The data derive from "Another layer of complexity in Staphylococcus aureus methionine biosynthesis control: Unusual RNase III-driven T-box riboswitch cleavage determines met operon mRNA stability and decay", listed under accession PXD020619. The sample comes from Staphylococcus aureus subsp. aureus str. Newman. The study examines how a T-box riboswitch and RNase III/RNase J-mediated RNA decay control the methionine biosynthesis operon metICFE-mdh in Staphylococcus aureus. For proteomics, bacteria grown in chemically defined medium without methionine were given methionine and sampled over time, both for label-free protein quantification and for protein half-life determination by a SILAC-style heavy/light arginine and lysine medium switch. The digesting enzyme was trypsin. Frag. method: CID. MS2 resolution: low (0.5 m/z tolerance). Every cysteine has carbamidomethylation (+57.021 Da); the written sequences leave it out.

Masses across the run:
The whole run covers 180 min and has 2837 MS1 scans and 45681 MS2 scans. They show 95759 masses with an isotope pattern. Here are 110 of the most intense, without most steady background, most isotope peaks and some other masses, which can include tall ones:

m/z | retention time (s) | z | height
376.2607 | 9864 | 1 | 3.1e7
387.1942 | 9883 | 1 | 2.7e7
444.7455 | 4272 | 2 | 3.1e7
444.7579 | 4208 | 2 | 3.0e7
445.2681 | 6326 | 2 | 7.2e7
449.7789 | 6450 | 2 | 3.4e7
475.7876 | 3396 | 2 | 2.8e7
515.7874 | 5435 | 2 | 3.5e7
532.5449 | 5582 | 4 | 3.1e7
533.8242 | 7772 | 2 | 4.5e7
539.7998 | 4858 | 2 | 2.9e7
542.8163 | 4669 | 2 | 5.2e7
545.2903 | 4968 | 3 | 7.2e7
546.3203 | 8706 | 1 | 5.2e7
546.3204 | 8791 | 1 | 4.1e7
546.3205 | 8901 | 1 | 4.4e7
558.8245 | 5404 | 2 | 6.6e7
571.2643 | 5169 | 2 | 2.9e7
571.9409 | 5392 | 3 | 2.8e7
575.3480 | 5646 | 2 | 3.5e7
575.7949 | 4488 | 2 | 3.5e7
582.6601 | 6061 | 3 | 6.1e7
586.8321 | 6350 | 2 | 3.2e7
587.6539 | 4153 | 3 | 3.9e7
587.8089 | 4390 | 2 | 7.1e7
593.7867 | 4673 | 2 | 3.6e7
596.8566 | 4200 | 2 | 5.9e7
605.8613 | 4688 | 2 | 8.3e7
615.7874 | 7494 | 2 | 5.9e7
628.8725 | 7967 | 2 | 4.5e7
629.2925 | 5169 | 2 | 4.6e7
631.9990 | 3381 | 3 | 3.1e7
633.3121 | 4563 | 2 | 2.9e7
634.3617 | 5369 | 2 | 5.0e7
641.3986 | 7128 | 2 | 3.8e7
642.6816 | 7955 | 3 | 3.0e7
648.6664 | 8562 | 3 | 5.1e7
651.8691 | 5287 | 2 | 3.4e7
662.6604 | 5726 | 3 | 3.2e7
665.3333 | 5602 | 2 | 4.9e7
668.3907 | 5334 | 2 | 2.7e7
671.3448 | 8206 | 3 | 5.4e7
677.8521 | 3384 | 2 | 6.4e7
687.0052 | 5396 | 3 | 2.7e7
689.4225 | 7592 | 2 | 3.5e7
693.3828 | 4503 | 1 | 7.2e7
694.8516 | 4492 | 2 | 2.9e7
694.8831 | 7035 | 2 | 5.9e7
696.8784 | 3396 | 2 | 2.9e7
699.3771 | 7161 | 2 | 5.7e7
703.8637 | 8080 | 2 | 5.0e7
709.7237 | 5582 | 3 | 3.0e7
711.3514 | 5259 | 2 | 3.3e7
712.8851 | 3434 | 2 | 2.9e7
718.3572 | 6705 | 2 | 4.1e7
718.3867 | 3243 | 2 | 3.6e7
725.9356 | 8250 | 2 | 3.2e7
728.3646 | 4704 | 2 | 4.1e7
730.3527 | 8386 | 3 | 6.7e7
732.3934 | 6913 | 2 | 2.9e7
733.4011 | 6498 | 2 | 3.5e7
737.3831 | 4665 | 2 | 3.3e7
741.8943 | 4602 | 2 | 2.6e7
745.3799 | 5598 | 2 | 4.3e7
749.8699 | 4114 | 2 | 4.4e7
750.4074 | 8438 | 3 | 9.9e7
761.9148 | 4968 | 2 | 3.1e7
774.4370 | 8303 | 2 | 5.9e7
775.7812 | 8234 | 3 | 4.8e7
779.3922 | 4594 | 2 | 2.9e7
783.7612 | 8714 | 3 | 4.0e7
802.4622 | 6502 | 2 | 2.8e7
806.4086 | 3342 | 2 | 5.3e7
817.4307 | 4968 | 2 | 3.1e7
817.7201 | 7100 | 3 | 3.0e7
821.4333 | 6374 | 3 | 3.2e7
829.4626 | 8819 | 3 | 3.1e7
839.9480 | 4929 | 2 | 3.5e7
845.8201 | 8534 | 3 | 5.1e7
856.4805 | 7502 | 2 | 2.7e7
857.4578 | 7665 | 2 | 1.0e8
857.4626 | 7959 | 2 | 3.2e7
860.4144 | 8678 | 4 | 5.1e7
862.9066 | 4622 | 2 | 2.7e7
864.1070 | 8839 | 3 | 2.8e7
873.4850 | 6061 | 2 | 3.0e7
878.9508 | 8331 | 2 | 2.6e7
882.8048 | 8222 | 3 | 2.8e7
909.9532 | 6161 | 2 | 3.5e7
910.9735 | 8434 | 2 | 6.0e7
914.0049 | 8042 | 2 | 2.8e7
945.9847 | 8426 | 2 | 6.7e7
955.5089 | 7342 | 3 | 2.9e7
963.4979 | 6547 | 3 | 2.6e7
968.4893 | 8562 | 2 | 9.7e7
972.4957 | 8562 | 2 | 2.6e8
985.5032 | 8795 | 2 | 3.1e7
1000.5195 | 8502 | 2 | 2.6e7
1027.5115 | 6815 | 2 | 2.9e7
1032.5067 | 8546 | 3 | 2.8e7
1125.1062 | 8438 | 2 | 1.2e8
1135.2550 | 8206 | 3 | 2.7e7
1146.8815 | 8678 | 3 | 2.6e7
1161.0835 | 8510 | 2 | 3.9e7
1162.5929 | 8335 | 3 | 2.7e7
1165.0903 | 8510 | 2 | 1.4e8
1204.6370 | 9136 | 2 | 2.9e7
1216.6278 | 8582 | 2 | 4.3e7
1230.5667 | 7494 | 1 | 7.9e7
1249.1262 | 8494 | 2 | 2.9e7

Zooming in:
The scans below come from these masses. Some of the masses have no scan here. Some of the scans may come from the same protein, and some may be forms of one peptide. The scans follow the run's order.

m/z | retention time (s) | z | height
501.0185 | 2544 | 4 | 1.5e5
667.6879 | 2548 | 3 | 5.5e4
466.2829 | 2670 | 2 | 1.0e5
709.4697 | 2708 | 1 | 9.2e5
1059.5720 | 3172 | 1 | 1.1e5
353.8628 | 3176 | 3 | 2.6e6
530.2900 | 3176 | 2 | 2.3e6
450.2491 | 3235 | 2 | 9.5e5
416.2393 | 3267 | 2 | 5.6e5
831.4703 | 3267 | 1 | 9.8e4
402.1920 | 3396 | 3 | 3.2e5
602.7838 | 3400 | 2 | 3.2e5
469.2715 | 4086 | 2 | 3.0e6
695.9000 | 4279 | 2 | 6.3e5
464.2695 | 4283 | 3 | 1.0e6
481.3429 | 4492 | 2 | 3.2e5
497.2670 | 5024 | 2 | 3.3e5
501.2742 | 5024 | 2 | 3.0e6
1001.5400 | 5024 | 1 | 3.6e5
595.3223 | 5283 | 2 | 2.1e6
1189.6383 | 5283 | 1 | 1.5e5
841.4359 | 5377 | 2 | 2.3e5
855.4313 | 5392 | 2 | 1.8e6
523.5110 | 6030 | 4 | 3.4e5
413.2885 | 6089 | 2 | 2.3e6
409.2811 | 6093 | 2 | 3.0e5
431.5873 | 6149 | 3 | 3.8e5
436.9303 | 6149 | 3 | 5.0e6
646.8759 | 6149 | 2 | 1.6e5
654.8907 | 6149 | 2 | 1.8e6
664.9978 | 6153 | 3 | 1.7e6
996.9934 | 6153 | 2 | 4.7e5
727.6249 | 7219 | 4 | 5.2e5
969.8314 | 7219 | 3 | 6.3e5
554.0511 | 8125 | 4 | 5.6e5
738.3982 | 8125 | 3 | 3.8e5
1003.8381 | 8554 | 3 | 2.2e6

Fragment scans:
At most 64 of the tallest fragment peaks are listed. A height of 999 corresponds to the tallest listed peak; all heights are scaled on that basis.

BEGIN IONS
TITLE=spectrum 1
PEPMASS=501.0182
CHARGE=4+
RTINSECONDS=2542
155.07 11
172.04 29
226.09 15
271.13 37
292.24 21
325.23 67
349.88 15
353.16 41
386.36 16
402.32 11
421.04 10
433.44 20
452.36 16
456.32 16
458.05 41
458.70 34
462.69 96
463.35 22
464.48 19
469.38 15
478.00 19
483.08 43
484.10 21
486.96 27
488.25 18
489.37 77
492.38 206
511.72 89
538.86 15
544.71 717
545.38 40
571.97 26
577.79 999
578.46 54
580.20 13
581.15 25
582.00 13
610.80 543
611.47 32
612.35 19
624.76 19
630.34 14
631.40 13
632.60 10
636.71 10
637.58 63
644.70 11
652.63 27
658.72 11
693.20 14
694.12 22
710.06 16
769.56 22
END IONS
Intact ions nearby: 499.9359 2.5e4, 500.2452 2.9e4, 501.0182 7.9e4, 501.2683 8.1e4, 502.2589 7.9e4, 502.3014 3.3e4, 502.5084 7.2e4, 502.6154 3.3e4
First choice: GNVVVFHANK(+8)NDDYVK(+8)R(+10)
Match confidence: very high
Fragment matches: {"b2": 172.04, "b3": 271.13, "y4++": 292.24, "y11+++": 462.69, "y12+++": 511.72, "y13+++": 544.71, "y14+++": 577.79, "y15+++": 610.80, "b12++": 652.63}

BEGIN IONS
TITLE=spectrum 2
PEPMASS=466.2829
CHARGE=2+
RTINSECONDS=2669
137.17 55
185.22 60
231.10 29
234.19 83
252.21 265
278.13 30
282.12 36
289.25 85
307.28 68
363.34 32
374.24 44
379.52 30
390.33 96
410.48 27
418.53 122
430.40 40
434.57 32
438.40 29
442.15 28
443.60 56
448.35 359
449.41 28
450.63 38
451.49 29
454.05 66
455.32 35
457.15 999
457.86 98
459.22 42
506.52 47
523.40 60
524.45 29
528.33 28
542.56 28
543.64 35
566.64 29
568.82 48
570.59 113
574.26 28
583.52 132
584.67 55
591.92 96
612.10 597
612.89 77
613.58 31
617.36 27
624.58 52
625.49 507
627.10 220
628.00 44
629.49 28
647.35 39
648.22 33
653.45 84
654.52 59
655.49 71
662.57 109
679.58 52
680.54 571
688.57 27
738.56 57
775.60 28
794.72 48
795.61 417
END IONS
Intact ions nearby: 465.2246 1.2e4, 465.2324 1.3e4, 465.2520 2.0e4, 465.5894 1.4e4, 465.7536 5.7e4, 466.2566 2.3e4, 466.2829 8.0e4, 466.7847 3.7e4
First choice: K(+8)GIPFEPK(+8)
Match confidence: very high
Fragment matches: {"y2-H2O": 234.19, "y2": 252.21, "b3-H2O": 289.25, "b3": 307.28, "y3-H2O": 363.34, "parent-H2O++": 457.15, "y4": 528.33, "y5": 625.49, "b6-H2O": 662.57, "b6": 680.54, "y6": 738.56, "y7": 795.61}

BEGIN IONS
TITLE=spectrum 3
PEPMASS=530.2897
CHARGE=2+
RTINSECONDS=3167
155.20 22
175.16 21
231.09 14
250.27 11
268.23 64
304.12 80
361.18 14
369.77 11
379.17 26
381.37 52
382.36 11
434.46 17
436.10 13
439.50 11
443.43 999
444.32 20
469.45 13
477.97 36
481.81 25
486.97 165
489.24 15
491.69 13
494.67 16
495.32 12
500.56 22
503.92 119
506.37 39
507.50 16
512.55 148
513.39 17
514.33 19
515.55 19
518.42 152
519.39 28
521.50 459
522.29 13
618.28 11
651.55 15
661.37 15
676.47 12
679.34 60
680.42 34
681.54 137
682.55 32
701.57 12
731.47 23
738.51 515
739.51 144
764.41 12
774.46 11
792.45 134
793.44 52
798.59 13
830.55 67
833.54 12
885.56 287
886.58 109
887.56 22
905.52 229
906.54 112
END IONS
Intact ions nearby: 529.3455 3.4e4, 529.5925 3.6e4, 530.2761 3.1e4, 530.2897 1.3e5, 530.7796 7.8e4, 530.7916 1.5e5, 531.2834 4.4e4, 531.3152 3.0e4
First choice: SSFGYHIIK(+8)
Match confidence: very high
Fragment matches: {"y1": 155.20, "b2": 175.16, "y2": 268.23, "b3-H2O": 304.12, "b4": 379.17, "y3": 381.37, "y3 M+1": 382.36, "y7++": 443.43, "y8-H2O++": 477.97, "y8++": 486.97, "y4": 518.42, "y4 M+1": 519.39, "parent-H2O++": 521.50, "b6": 679.34, "b6 M+1": 680.42, "y5": 681.54, "y5 M+1": 682.55, "y6": 738.51, "y6 M+1": 739.51, "b7": 792.45, "b7 M+1": 793.44, "y7": 885.56, "y7 M+1": 886.58, "b8": 905.52, "b8 M+1": 906.54}

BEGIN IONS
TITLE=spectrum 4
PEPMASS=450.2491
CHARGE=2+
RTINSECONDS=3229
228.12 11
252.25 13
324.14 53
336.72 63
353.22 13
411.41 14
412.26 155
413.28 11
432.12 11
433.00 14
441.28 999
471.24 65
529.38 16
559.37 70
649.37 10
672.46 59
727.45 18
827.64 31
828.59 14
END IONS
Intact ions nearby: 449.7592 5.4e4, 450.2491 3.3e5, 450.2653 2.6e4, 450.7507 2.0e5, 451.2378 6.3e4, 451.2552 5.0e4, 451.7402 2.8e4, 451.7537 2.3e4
First choice: QVLFCPK(+8)
Match confidence: very high
Fragment matches: {"y2": 252.25, "b3-NH3": 324.14, "y5++": 336.72, "y3": 412.26, "y3 M+1": 413.28, "parent-H2O++": 441.28, "b4-NH3": 471.24, "y4": 559.37, "y5": 672.46, "b6-H2O": 727.45}

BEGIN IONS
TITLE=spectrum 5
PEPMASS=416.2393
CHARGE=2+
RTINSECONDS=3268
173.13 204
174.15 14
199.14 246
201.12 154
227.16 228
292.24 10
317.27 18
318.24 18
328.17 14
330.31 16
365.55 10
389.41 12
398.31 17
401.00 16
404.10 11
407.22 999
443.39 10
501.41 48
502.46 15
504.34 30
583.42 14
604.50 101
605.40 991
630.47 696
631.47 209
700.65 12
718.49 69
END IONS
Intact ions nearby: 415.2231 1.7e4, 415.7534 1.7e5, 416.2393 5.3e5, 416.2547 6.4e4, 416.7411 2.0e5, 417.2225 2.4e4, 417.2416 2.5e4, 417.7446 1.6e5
First choice: LLTDAYK(+8)
Match confidence: very high
Fragment matches: {"a2": 199.14, "b2": 227.16, "parent-H2O++": 407.22, "y4": 504.34, "y5": 605.40, "y6": 718.49}

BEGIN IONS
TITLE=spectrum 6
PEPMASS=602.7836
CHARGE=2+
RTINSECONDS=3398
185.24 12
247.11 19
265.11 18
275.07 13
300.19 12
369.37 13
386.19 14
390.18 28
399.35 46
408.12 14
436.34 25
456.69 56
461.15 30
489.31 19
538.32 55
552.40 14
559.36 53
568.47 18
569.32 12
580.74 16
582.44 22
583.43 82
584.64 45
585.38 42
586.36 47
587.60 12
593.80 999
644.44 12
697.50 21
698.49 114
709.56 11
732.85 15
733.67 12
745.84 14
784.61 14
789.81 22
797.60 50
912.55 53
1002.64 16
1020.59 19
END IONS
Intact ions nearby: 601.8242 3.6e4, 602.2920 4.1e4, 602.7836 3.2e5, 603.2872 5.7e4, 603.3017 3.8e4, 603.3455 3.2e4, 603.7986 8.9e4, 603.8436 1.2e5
First choice: EYDVDFK(+8)DR(+10)
Match confidence: very high
Fragment matches: {"y1": 185.24, "b3-H2O": 390.18, "y6++": 399.35, "y3": 436.34, "y7++": 456.69, "y8++": 538.32, "y4": 583.43, "parent-H2O++": 593.80, "y5": 698.49, "y6": 797.60, "y7": 912.55}

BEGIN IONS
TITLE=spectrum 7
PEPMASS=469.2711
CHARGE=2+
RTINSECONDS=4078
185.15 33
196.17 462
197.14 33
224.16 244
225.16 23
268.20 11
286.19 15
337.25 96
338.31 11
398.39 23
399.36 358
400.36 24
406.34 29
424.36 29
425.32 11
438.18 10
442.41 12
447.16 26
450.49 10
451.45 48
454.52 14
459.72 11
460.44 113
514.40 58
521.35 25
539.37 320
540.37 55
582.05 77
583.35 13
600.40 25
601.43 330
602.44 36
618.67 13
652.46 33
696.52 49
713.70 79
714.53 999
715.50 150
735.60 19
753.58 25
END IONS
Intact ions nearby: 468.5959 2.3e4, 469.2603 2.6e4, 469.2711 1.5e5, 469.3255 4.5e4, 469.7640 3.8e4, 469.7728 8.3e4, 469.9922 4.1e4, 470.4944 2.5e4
First choice: IGIDPSIGR(+10)
Match confidence: high
Other possibilities: IGDIPSIGR(+10) (very low)
Fragment matches for the first candidate: {"y1": 185.15, "y2-H2O": 224.16, "y3-H2O": 337.25, "b4": 399.36, "b4 M+1": 400.36, "y4-H2O": 424.36, "parent-H2O++": 460.44, "y5-H2O": 521.35, "y5": 539.37, "y5 M+1": 540.37, "b7": 696.52, "b8": 753.58}

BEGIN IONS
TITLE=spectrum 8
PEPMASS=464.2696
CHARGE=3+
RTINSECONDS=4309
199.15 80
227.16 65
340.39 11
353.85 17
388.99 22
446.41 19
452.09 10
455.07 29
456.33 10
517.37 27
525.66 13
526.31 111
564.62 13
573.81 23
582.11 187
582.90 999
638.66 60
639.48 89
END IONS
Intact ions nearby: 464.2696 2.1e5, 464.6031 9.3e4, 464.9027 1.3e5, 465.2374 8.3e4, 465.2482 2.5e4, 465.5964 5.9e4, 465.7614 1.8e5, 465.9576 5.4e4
First choice: LLIESEHLTVAR(+10)
Match confidence: high
Fragment matches: {"a2": 199.15, "b2": 227.16, "y10+++": 388.99, "y9-H2O++": 517.37, "y9++": 526.31, "y10-H2O++": 573.81, "y10++": 582.90, "y11++": 639.48}

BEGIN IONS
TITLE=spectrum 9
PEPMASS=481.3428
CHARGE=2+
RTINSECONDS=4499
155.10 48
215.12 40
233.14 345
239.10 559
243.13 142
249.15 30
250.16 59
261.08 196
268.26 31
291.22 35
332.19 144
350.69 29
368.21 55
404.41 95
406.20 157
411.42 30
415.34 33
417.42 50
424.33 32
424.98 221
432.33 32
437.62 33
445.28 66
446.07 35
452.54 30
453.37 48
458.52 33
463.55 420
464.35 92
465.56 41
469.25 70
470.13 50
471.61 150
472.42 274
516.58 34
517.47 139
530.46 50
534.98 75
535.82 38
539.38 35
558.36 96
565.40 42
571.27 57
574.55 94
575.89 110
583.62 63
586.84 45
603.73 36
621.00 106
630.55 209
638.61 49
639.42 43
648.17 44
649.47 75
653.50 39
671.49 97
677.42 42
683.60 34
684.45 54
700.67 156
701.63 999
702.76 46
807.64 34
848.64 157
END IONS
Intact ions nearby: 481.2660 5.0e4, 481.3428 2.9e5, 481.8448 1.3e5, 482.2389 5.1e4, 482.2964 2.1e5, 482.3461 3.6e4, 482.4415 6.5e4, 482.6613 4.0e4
First choice: LFALLIK(+8)K(+8)
Match confidence: very high
Fragment matches: {"y1": 155.10, "a2": 233.14, "b2-H2O": 243.13, "b2": 261.08, "y2": 291.22, "b3": 332.19, "y3": 404.41, "y7++": 424.98, "b4": 445.28, "parent-H2O++": 472.42, "y4": 517.47, "a5": 530.46, "b5": 558.36, "y5": 630.55, "b6-H2O": 653.50, "b6": 671.49, "y6-H2O": 683.60, "y6": 701.63, "y6 M+1": 702.76, "b7": 807.64, "y7": 848.64}

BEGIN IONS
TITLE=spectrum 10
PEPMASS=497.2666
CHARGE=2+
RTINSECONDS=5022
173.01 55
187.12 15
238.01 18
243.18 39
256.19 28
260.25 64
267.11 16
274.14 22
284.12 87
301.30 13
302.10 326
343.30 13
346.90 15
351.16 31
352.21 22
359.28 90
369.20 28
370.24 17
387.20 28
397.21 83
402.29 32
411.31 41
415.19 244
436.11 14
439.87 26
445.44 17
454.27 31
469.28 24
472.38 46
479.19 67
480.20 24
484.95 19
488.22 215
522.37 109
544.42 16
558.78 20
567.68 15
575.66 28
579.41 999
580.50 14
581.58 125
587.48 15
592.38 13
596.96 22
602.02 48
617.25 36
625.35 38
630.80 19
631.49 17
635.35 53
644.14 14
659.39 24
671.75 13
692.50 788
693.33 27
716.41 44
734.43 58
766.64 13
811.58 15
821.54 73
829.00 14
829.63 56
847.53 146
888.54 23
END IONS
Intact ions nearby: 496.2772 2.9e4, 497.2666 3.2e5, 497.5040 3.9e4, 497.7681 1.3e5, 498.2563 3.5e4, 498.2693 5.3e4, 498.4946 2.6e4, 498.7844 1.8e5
First choice: DGELGYVLK
Match confidence: very high
Fragment matches: {"b2": 173.01, "y2-NH3": 243.18, "y2": 260.25, "a3": 274.14, "b3-H2O": 284.12, "b3": 302.10, "y3": 359.28, "a4": 387.20, "b4-H2O": 397.21, "y7++": 411.31, "b4": 415.19, "y8++": 439.87, "b5-H2O": 454.27, "b5": 472.38, "parent-H2O++": 488.22, "y4": 522.37, "y5": 579.41, "y5 M+1": 580.50, "b6-H2O": 617.25, "b6": 635.35, "y6": 692.50, "y6 M+1": 693.33, "b7-H2O": 716.41, "b7": 734.43, "y7": 821.54, "b8": 847.53}

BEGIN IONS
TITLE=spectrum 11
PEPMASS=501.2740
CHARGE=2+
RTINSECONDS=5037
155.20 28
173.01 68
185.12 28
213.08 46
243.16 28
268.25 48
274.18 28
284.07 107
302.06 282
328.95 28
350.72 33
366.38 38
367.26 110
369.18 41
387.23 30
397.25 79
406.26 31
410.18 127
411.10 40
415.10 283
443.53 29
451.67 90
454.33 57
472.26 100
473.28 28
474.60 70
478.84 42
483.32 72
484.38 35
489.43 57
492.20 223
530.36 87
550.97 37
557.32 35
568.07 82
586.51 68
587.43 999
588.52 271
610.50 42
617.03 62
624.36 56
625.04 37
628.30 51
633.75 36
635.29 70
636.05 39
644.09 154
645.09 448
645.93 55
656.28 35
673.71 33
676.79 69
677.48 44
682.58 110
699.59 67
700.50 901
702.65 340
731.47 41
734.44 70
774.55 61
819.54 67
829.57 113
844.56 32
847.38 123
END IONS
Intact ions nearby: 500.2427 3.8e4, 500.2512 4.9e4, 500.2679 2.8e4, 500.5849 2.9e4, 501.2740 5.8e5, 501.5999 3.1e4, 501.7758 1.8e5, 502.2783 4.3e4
Against scan 10, the neutral mass is about 8.01 Da heavier. The peaks in common include that scan's b2, b3, b5, b6, b7 and b8. Moved by the same mass: that scan's y2 to 268.25, y3 to 367.26, y4 to 530.36, y5 to 587.43, y6 to 700.50.
First choice: DGELGYVLK(+8)
Match confidence: very high
Fragment matches: {"b2": 173.01, "y2": 268.25, "a3": 274.18, "b3-H2O": 284.07, "b3": 302.06, "y3": 367.26, "a4": 387.23, "b4-H2O": 397.25, "b4 or y7++": 415.10, "b5": 472.26, "b5 M+1": 473.28, "parent-H2O++": 492.20, "y4": 530.36, "y5": 587.43, "y5 M+1": 588.52, "b6": 635.29, "y6": 700.50, "b7": 734.44, "y7": 829.57, "b8": 847.38}

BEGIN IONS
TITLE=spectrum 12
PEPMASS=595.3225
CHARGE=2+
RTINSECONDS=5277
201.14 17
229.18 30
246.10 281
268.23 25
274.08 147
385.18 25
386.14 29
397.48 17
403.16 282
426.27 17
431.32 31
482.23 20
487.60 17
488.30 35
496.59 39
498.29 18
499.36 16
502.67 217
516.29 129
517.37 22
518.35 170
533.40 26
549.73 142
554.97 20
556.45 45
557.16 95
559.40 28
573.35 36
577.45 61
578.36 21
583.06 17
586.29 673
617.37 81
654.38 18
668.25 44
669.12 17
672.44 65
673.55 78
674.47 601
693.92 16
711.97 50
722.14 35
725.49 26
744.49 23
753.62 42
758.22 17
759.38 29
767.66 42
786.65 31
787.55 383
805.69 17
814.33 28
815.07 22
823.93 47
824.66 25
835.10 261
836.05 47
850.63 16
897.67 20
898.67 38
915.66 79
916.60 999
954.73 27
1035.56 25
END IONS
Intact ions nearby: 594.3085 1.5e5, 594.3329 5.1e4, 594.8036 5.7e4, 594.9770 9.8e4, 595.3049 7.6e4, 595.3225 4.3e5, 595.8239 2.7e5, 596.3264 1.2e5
First choice: CIEIGVSYLK(+8)
Match confidence: very high
Fragment matches: {"a2": 246.10, "y2": 268.23, "b2": 274.08, "b3-H2O": 385.18, "b3": 403.16, "y3": 431.32, "a4": 488.30, "b4-H2O": 498.29, "b4": 516.29, "b4 M+1": 517.37, "y4": 518.35, "b5": 573.35, "parent-H2O++": 586.29, "y5": 617.37, "b6-H2O": 654.38, "b6": 672.44, "y6": 674.47, "b7": 759.38, "y7": 787.55, "y8": 916.60, "b9": 1035.56}

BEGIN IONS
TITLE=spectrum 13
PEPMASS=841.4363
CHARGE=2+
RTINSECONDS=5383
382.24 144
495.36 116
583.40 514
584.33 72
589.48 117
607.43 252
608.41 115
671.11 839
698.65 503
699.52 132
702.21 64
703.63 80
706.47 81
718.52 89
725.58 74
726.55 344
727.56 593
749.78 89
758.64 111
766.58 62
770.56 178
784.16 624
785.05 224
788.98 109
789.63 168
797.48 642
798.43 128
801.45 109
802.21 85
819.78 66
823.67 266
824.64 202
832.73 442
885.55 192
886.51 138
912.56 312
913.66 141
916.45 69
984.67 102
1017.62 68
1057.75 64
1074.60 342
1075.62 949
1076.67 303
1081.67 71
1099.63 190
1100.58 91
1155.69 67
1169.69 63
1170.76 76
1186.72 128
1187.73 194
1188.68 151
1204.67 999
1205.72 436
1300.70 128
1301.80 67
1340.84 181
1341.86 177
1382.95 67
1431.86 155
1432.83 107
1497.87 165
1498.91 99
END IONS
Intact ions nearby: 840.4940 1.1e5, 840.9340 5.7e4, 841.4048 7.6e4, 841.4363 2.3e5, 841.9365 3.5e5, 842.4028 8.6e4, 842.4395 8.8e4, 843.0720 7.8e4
Relative to scan 6, this peptide measures about 477.31 Da heavier. Shared peaks include that scan's y4, y5, y6 and y7.
First choice: DLLK(+8)EYDVDFK(+8)DR(+10)
Match confidence: very high
Fragment matches: {"y4": 583.40, "y4 M+1": 584.33, "b5-H2O": 589.48, "b5": 607.43, "b5 M+1": 608.41, "y10++": 671.11, "y5": 698.65, "y5 M+1": 699.52, "y11-H2O++": 718.52, "y11++": 727.56, "b6": 770.56, "y12++": 784.16, "y6": 797.48, "y6 M+1": 798.43, "parent-H2O++": 832.73, "b7": 885.55, "b7 M+1": 886.51, "y7": 912.56, "y7 M+1": 913.66, "b8": 984.67, "y8-H2O": 1057.75, "y8": 1075.62, "y8 M+1": 1076.67, "b9-H2O": 1081.67, "b9": 1099.63, "b9 M+1": 1100.58, "y9-H2O": 1186.72, "y9-NH3": 1187.73, "y9-NH3 M+1": 1188.68, "y9": 1204.67, "y9 M+1": 1205.72, "y10": 1340.84, "y10 M+1": 1341.86, "b11": 1382.95, "b12": 1497.87, "b12 M+1": 1498.91}

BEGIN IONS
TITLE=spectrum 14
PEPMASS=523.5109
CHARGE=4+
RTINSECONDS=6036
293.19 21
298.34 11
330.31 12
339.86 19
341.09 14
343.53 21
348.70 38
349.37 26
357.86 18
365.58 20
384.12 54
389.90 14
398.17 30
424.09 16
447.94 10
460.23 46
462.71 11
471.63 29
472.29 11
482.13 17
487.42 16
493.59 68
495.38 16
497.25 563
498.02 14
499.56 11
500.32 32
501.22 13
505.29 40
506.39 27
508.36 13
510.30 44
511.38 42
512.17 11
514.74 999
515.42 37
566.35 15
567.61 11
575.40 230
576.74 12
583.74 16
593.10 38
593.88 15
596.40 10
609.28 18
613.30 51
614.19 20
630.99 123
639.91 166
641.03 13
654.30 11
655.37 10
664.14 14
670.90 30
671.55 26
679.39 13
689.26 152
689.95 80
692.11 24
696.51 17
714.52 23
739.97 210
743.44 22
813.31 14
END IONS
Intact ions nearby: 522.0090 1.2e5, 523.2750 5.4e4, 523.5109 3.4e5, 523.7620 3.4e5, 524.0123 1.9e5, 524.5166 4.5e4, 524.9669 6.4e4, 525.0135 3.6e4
First choice: QHSFLTVEPYWTYHFK(+8)
Match confidence: moderate
Fragment matches: {"b4": 500.32, "b4 M+1": 501.22, "y8++": 575.40, "b5": 613.30, "b5 M+1": 614.19, "y9-H2O++": 630.99, "y9++": 639.91, "y10++": 689.26, "b6": 714.52, "y11++": 739.97}

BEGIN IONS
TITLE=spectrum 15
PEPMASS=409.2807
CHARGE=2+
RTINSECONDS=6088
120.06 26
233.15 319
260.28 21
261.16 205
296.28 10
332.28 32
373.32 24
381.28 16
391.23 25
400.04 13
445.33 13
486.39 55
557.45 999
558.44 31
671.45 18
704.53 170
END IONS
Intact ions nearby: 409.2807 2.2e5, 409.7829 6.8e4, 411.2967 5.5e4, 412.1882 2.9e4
Against scan 9, this peptide measures about 144.12 Da lighter. Recurring here: scan 9's b2, b3, b4, b5 and b6. Shifted by that mass: that scan's y3 to 260.28 (y2 here), y4 to 373.32 (y3 here), y5 to 486.39 (y4 here), y6 to 557.45 (y5 here), y7 to 704.53 (y6 here).
First choice: LFALLIK
Match confidence: very high
Fragment matches: {"imm F": 120.06, "a2": 233.15, "y2": 260.28, "b2": 261.16, "b3": 332.28, "y3": 373.32, "b4": 445.33, "y4": 486.39, "y5": 557.45, "b5": 558.44, "b6": 671.45, "y6": 704.53}

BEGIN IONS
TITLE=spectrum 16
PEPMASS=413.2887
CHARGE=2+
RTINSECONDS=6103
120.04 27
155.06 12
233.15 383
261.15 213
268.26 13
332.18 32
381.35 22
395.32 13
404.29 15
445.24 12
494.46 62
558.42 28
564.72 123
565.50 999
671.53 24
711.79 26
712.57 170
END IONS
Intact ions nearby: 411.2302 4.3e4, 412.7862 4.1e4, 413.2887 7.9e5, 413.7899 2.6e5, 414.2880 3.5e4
Relative to scan 15, the neutral mass is about 8.02 Da heavier. Recurring here: that scan's b2, b3, b4, b5 and b6. Moved by the same mass: scan 15's y2 to 268.26, y3 to 381.35, y4 to 494.46, y5 to 565.50, y6 to 712.57.
First choice: LFALLIK(+8)
Match confidence: very high
Fragment matches: {"imm F": 120.04, "a2": 233.15, "b2": 261.15, "y2": 268.26, "b3": 332.18, "y3": 381.35, "b4": 445.24, "y4": 494.46, "b5": 558.42, "y5": 565.50, "b6": 671.53, "y6": 712.57}

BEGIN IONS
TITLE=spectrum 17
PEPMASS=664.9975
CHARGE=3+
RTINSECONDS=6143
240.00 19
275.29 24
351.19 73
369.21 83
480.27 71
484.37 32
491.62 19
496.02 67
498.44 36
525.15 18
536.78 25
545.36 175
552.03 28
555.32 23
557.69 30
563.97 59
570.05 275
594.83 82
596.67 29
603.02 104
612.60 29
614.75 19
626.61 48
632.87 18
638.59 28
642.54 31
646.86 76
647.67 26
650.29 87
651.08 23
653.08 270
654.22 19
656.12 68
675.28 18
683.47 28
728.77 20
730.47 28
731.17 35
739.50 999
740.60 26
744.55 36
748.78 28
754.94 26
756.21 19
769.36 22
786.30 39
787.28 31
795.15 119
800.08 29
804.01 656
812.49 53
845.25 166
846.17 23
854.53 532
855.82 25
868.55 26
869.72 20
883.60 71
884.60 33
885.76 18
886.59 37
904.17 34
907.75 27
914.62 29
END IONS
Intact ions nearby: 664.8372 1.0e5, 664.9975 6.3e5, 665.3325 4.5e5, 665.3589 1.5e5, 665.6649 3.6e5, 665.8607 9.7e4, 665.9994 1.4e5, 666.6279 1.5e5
First choice: EGVTECEVVNHIEQTIK(+8)
Match confidence: very high
Fragment matches: {"y3": 369.21, "y8++": 496.02, "y9++": 545.36, "y14+++": 570.05, "y10++": 594.83, "y15+++": 603.02, "y11-H2O++": 650.29, "y6": 739.50, "y6 M+1": 740.60, "y13-H2O++": 795.15, "y13++": 804.01, "y14++": 854.53}

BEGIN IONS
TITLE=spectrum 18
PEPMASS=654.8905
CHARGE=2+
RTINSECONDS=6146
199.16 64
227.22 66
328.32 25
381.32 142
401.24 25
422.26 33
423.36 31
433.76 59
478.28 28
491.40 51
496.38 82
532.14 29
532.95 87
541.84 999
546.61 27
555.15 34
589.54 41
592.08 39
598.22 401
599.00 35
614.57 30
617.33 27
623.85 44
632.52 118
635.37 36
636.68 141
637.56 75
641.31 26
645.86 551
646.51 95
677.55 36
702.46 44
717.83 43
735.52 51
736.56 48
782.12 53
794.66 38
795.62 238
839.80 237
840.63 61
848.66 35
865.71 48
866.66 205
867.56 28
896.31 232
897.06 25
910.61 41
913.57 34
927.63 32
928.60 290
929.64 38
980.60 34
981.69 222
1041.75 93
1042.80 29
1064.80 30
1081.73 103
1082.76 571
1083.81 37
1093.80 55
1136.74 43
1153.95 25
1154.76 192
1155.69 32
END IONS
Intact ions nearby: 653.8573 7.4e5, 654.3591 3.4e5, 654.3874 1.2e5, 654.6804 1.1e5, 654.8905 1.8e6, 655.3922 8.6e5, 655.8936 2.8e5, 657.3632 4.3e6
Relative to scan 5, this peptide measures about 477.30 Da heavier. Shared peaks include scan 5's b2. Moved by the same mass: scan 5's y4 to 981.69 (y8 here), y5 to 1082.76 (y9 here).
First choice: LLTDAYK(+8)DLLK(+8)
Match confidence: very high
Fragment matches: {"b2": 227.22, "b3": 328.32, "y3": 381.32, "y8++": 491.40, "y4": 496.38, "y9-H2O++": 532.95, "y9++": 541.84, "y10++": 598.22, "y5-H2O": 614.57, "y5": 632.52, "parent-H2O++": 645.86, "b6": 677.55, "y6": 795.62, "y7-H2O": 848.66, "y7": 866.66, "y7 M+1": 867.56, "b8-H2O": 910.61, "b8": 928.60, "b8 M+1": 929.64, "y8": 981.69, "b9": 1041.75, "b9 M+1": 1042.80, "y9": 1082.76, "y9 M+1": 1083.81, "b10-H2O": 1136.74, "b10": 1154.76, "b10 M+1": 1155.69}

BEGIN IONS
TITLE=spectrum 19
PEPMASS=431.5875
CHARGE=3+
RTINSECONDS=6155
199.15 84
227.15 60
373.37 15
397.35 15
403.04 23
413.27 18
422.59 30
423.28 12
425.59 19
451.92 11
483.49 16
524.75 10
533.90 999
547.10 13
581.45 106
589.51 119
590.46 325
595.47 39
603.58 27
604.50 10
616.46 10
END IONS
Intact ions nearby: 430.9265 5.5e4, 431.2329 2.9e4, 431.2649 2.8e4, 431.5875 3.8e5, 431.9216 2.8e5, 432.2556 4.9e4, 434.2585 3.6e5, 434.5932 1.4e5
Relative to scan 18, this peptide measures about 16.03 Da lighter. The peaks in common include that scan's b2. Moved by the same mass, divided by the ion's charge: that scan's y9++ to 533.90, y10++ to 590.46.
First choice: LLTDAYKDLLK
Match confidence: very high
Fragment matches: {"a2": 199.15, "b2": 227.15, "y9++": 533.90, "y10-H2O++": 581.45, "y10++": 590.46}

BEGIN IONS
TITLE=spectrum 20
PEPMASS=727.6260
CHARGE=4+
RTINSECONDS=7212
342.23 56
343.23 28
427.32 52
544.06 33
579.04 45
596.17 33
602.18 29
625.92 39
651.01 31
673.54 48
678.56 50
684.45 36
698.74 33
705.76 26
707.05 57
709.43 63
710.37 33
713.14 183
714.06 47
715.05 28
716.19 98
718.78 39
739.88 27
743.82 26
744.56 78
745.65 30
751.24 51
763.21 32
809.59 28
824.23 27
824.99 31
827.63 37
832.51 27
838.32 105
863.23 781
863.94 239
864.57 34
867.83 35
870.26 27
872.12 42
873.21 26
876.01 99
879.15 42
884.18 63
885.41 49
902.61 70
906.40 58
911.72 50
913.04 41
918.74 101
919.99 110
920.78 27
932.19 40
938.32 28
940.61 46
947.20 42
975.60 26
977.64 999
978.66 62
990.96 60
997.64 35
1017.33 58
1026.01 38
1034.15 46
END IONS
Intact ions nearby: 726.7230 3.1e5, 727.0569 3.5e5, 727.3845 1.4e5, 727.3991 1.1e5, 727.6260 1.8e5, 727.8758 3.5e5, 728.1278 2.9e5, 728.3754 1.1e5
First choice: HVLVIFPHPDDETFSSAGTLANYIQK(+8)
Match confidence: very high
Fragment matches: {"y5": 673.54, "b6": 709.43, "b6 M+1": 710.37, "b20-H2O+++": 716.19, "y6": 744.56, "y6 M+1": 745.65, "b23+++": 838.32, "b24+++": 876.01}

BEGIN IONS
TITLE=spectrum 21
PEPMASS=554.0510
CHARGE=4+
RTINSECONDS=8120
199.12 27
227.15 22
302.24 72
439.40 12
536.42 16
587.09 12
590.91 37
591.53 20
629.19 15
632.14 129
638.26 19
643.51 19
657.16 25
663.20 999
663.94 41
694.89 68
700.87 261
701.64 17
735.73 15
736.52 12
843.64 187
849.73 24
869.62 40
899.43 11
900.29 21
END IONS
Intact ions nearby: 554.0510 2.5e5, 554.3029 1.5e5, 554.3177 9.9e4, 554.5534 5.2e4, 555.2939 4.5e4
First choice: LLTDAYK(+8)DLLK(+8)EYDVDFK(+8)
Match confidence: very high
Fragment matches: {"a2": 199.12, "b2": 227.15, "y2": 302.24, "b16-H2O+++": 632.14, "y16+++": 663.20, "y11++ or y17+++": 700.87, "b14++": 849.73}

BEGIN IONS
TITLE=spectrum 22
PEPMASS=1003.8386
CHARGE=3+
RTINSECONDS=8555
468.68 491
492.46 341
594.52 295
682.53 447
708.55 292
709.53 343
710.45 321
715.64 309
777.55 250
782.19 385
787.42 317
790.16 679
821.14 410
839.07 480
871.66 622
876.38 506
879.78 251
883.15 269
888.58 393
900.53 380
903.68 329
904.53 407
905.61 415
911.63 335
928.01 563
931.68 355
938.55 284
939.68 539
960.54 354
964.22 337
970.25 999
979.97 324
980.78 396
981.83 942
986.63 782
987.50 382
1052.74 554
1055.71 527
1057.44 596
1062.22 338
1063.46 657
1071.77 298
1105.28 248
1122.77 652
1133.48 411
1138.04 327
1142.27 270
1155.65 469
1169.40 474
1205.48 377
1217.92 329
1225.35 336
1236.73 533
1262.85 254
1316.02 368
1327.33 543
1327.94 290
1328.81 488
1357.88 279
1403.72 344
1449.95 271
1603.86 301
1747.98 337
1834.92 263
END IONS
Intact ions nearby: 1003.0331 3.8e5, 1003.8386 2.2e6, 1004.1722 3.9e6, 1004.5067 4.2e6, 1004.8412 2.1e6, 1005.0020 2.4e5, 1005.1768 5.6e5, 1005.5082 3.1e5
First choice: ASPFTGEIVGYLDTENPFSLYPQTINK(+8)
Match confidence: moderate
Fragment matches: {"y5-NH3": 594.52, "y6": 708.55, "b16-H2O++": 839.07, "y7": 871.66, "b18++": 970.25, "y9": 1071.77, "y21++": 1225.35}

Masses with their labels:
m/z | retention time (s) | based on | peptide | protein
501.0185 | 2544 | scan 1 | GNVVVFHANK(+8)NDDYVK(+8)R(+10) | spsB
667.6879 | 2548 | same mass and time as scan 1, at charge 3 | GNVVVFHANK(+8)NDDYVK(+8)R(+10) | spsB
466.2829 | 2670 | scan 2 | K(+8)GIPFEPK(+8) | gatD
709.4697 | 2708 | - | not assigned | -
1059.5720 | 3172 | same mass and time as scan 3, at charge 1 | SSFGYHIIK(+8) | prsA
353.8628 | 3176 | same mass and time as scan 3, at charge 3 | SSFGYHIIK(+8) | prsA
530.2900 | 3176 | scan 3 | SSFGYHIIK(+8) | prsA
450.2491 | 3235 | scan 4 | QVLFCPK(+8) | SAV1708
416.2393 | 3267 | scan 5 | LLTDAYK(+8) | prsA
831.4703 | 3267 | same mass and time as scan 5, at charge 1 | LLTDAYK(+8) | prsA
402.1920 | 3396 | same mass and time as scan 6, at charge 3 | EYDVDFK(+8)DR(+10) | prsA
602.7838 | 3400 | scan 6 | EYDVDFK(+8)DR(+10) | prsA
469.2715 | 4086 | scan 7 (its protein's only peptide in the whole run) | IGIDPSIGR(+10) | Uncharacterized protein (A0AA40JQ01) (rests on one peptide)
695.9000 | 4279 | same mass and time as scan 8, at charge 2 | LLIESEHLTVAR(+10) | SAV1708
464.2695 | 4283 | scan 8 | LLIESEHLTVAR(+10) | SAV1708
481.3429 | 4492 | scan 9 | LFALLIK(+8)K(+8) | SAV1708
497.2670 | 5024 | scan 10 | DGELGYVLK | prsA
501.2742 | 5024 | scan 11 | DGELGYVLK(+8) | prsA
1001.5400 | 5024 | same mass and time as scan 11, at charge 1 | DGELGYVLK(+8) | prsA
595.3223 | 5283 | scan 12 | CIEIGVSYLK(+8) | SAV1708
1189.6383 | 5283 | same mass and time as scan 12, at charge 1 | CIEIGVSYLK(+8) | SAV1708
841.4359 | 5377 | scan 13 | DLLK(+8)EYDVDFK(+8)DR(+10) | prsA
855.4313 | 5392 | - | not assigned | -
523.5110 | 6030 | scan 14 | QHSFLTVEPYWTYHFK(+8) (uncertain) | Uncharacterized protein (A0A0H3KEM8), if the peptide is right
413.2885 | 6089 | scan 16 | LFALLIK(+8) | SAV1708
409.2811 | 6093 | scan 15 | LFALLIK | SAV1708
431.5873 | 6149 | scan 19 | LLTDAYKDLLK | prsA
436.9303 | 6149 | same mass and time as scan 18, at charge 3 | LLTDAYK(+8)DLLK(+8) | prsA
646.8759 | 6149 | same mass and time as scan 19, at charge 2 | LLTDAYKDLLK | prsA
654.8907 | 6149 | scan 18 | LLTDAYK(+8)DLLK(+8) | prsA
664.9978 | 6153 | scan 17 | EGVTECEVVNHIEQTIK(+8) | a variant or close relative of SAV1708
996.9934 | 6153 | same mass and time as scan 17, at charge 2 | EGVTECEVVNHIEQTIK(+8) | a variant or close relative of SAV1708
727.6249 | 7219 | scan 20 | HVLVIFPHPDDETFSSAGTLANYIQK(+8) | Uncharacterized protein (A0A0H3KEM8)
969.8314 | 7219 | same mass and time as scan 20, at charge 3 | HVLVIFPHPDDETFSSAGTLANYIQK(+8) | Uncharacterized protein (A0A0H3KEM8)
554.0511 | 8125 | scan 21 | LLTDAYK(+8)DLLK(+8)EYDVDFK(+8) | prsA
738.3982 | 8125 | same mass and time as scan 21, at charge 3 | LLTDAYK(+8)DLLK(+8)EYDVDFK(+8) | prsA
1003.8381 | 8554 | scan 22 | ASPFTGEIVGYLDTENPFSLYPQTINK(+8) (uncertain) | SAV1708, if the peptide is right

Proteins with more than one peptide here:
- Scans 3, 5, 6, 10, 11, 13, 18, 19 and 21: 7 peptides of Foldase protein PrsA (prsA, A6QI23). These scans cover residues 201-209, 234-242 and 271-290 of its 320 residues.
- Scans 4, 8, 9, 12, 15, 16 and 17: 6 peptides of Uncharacterized peptidase SAV1708 (SAV1708, Q99TF5) or of its close relatives. Scan 22 may belong here too.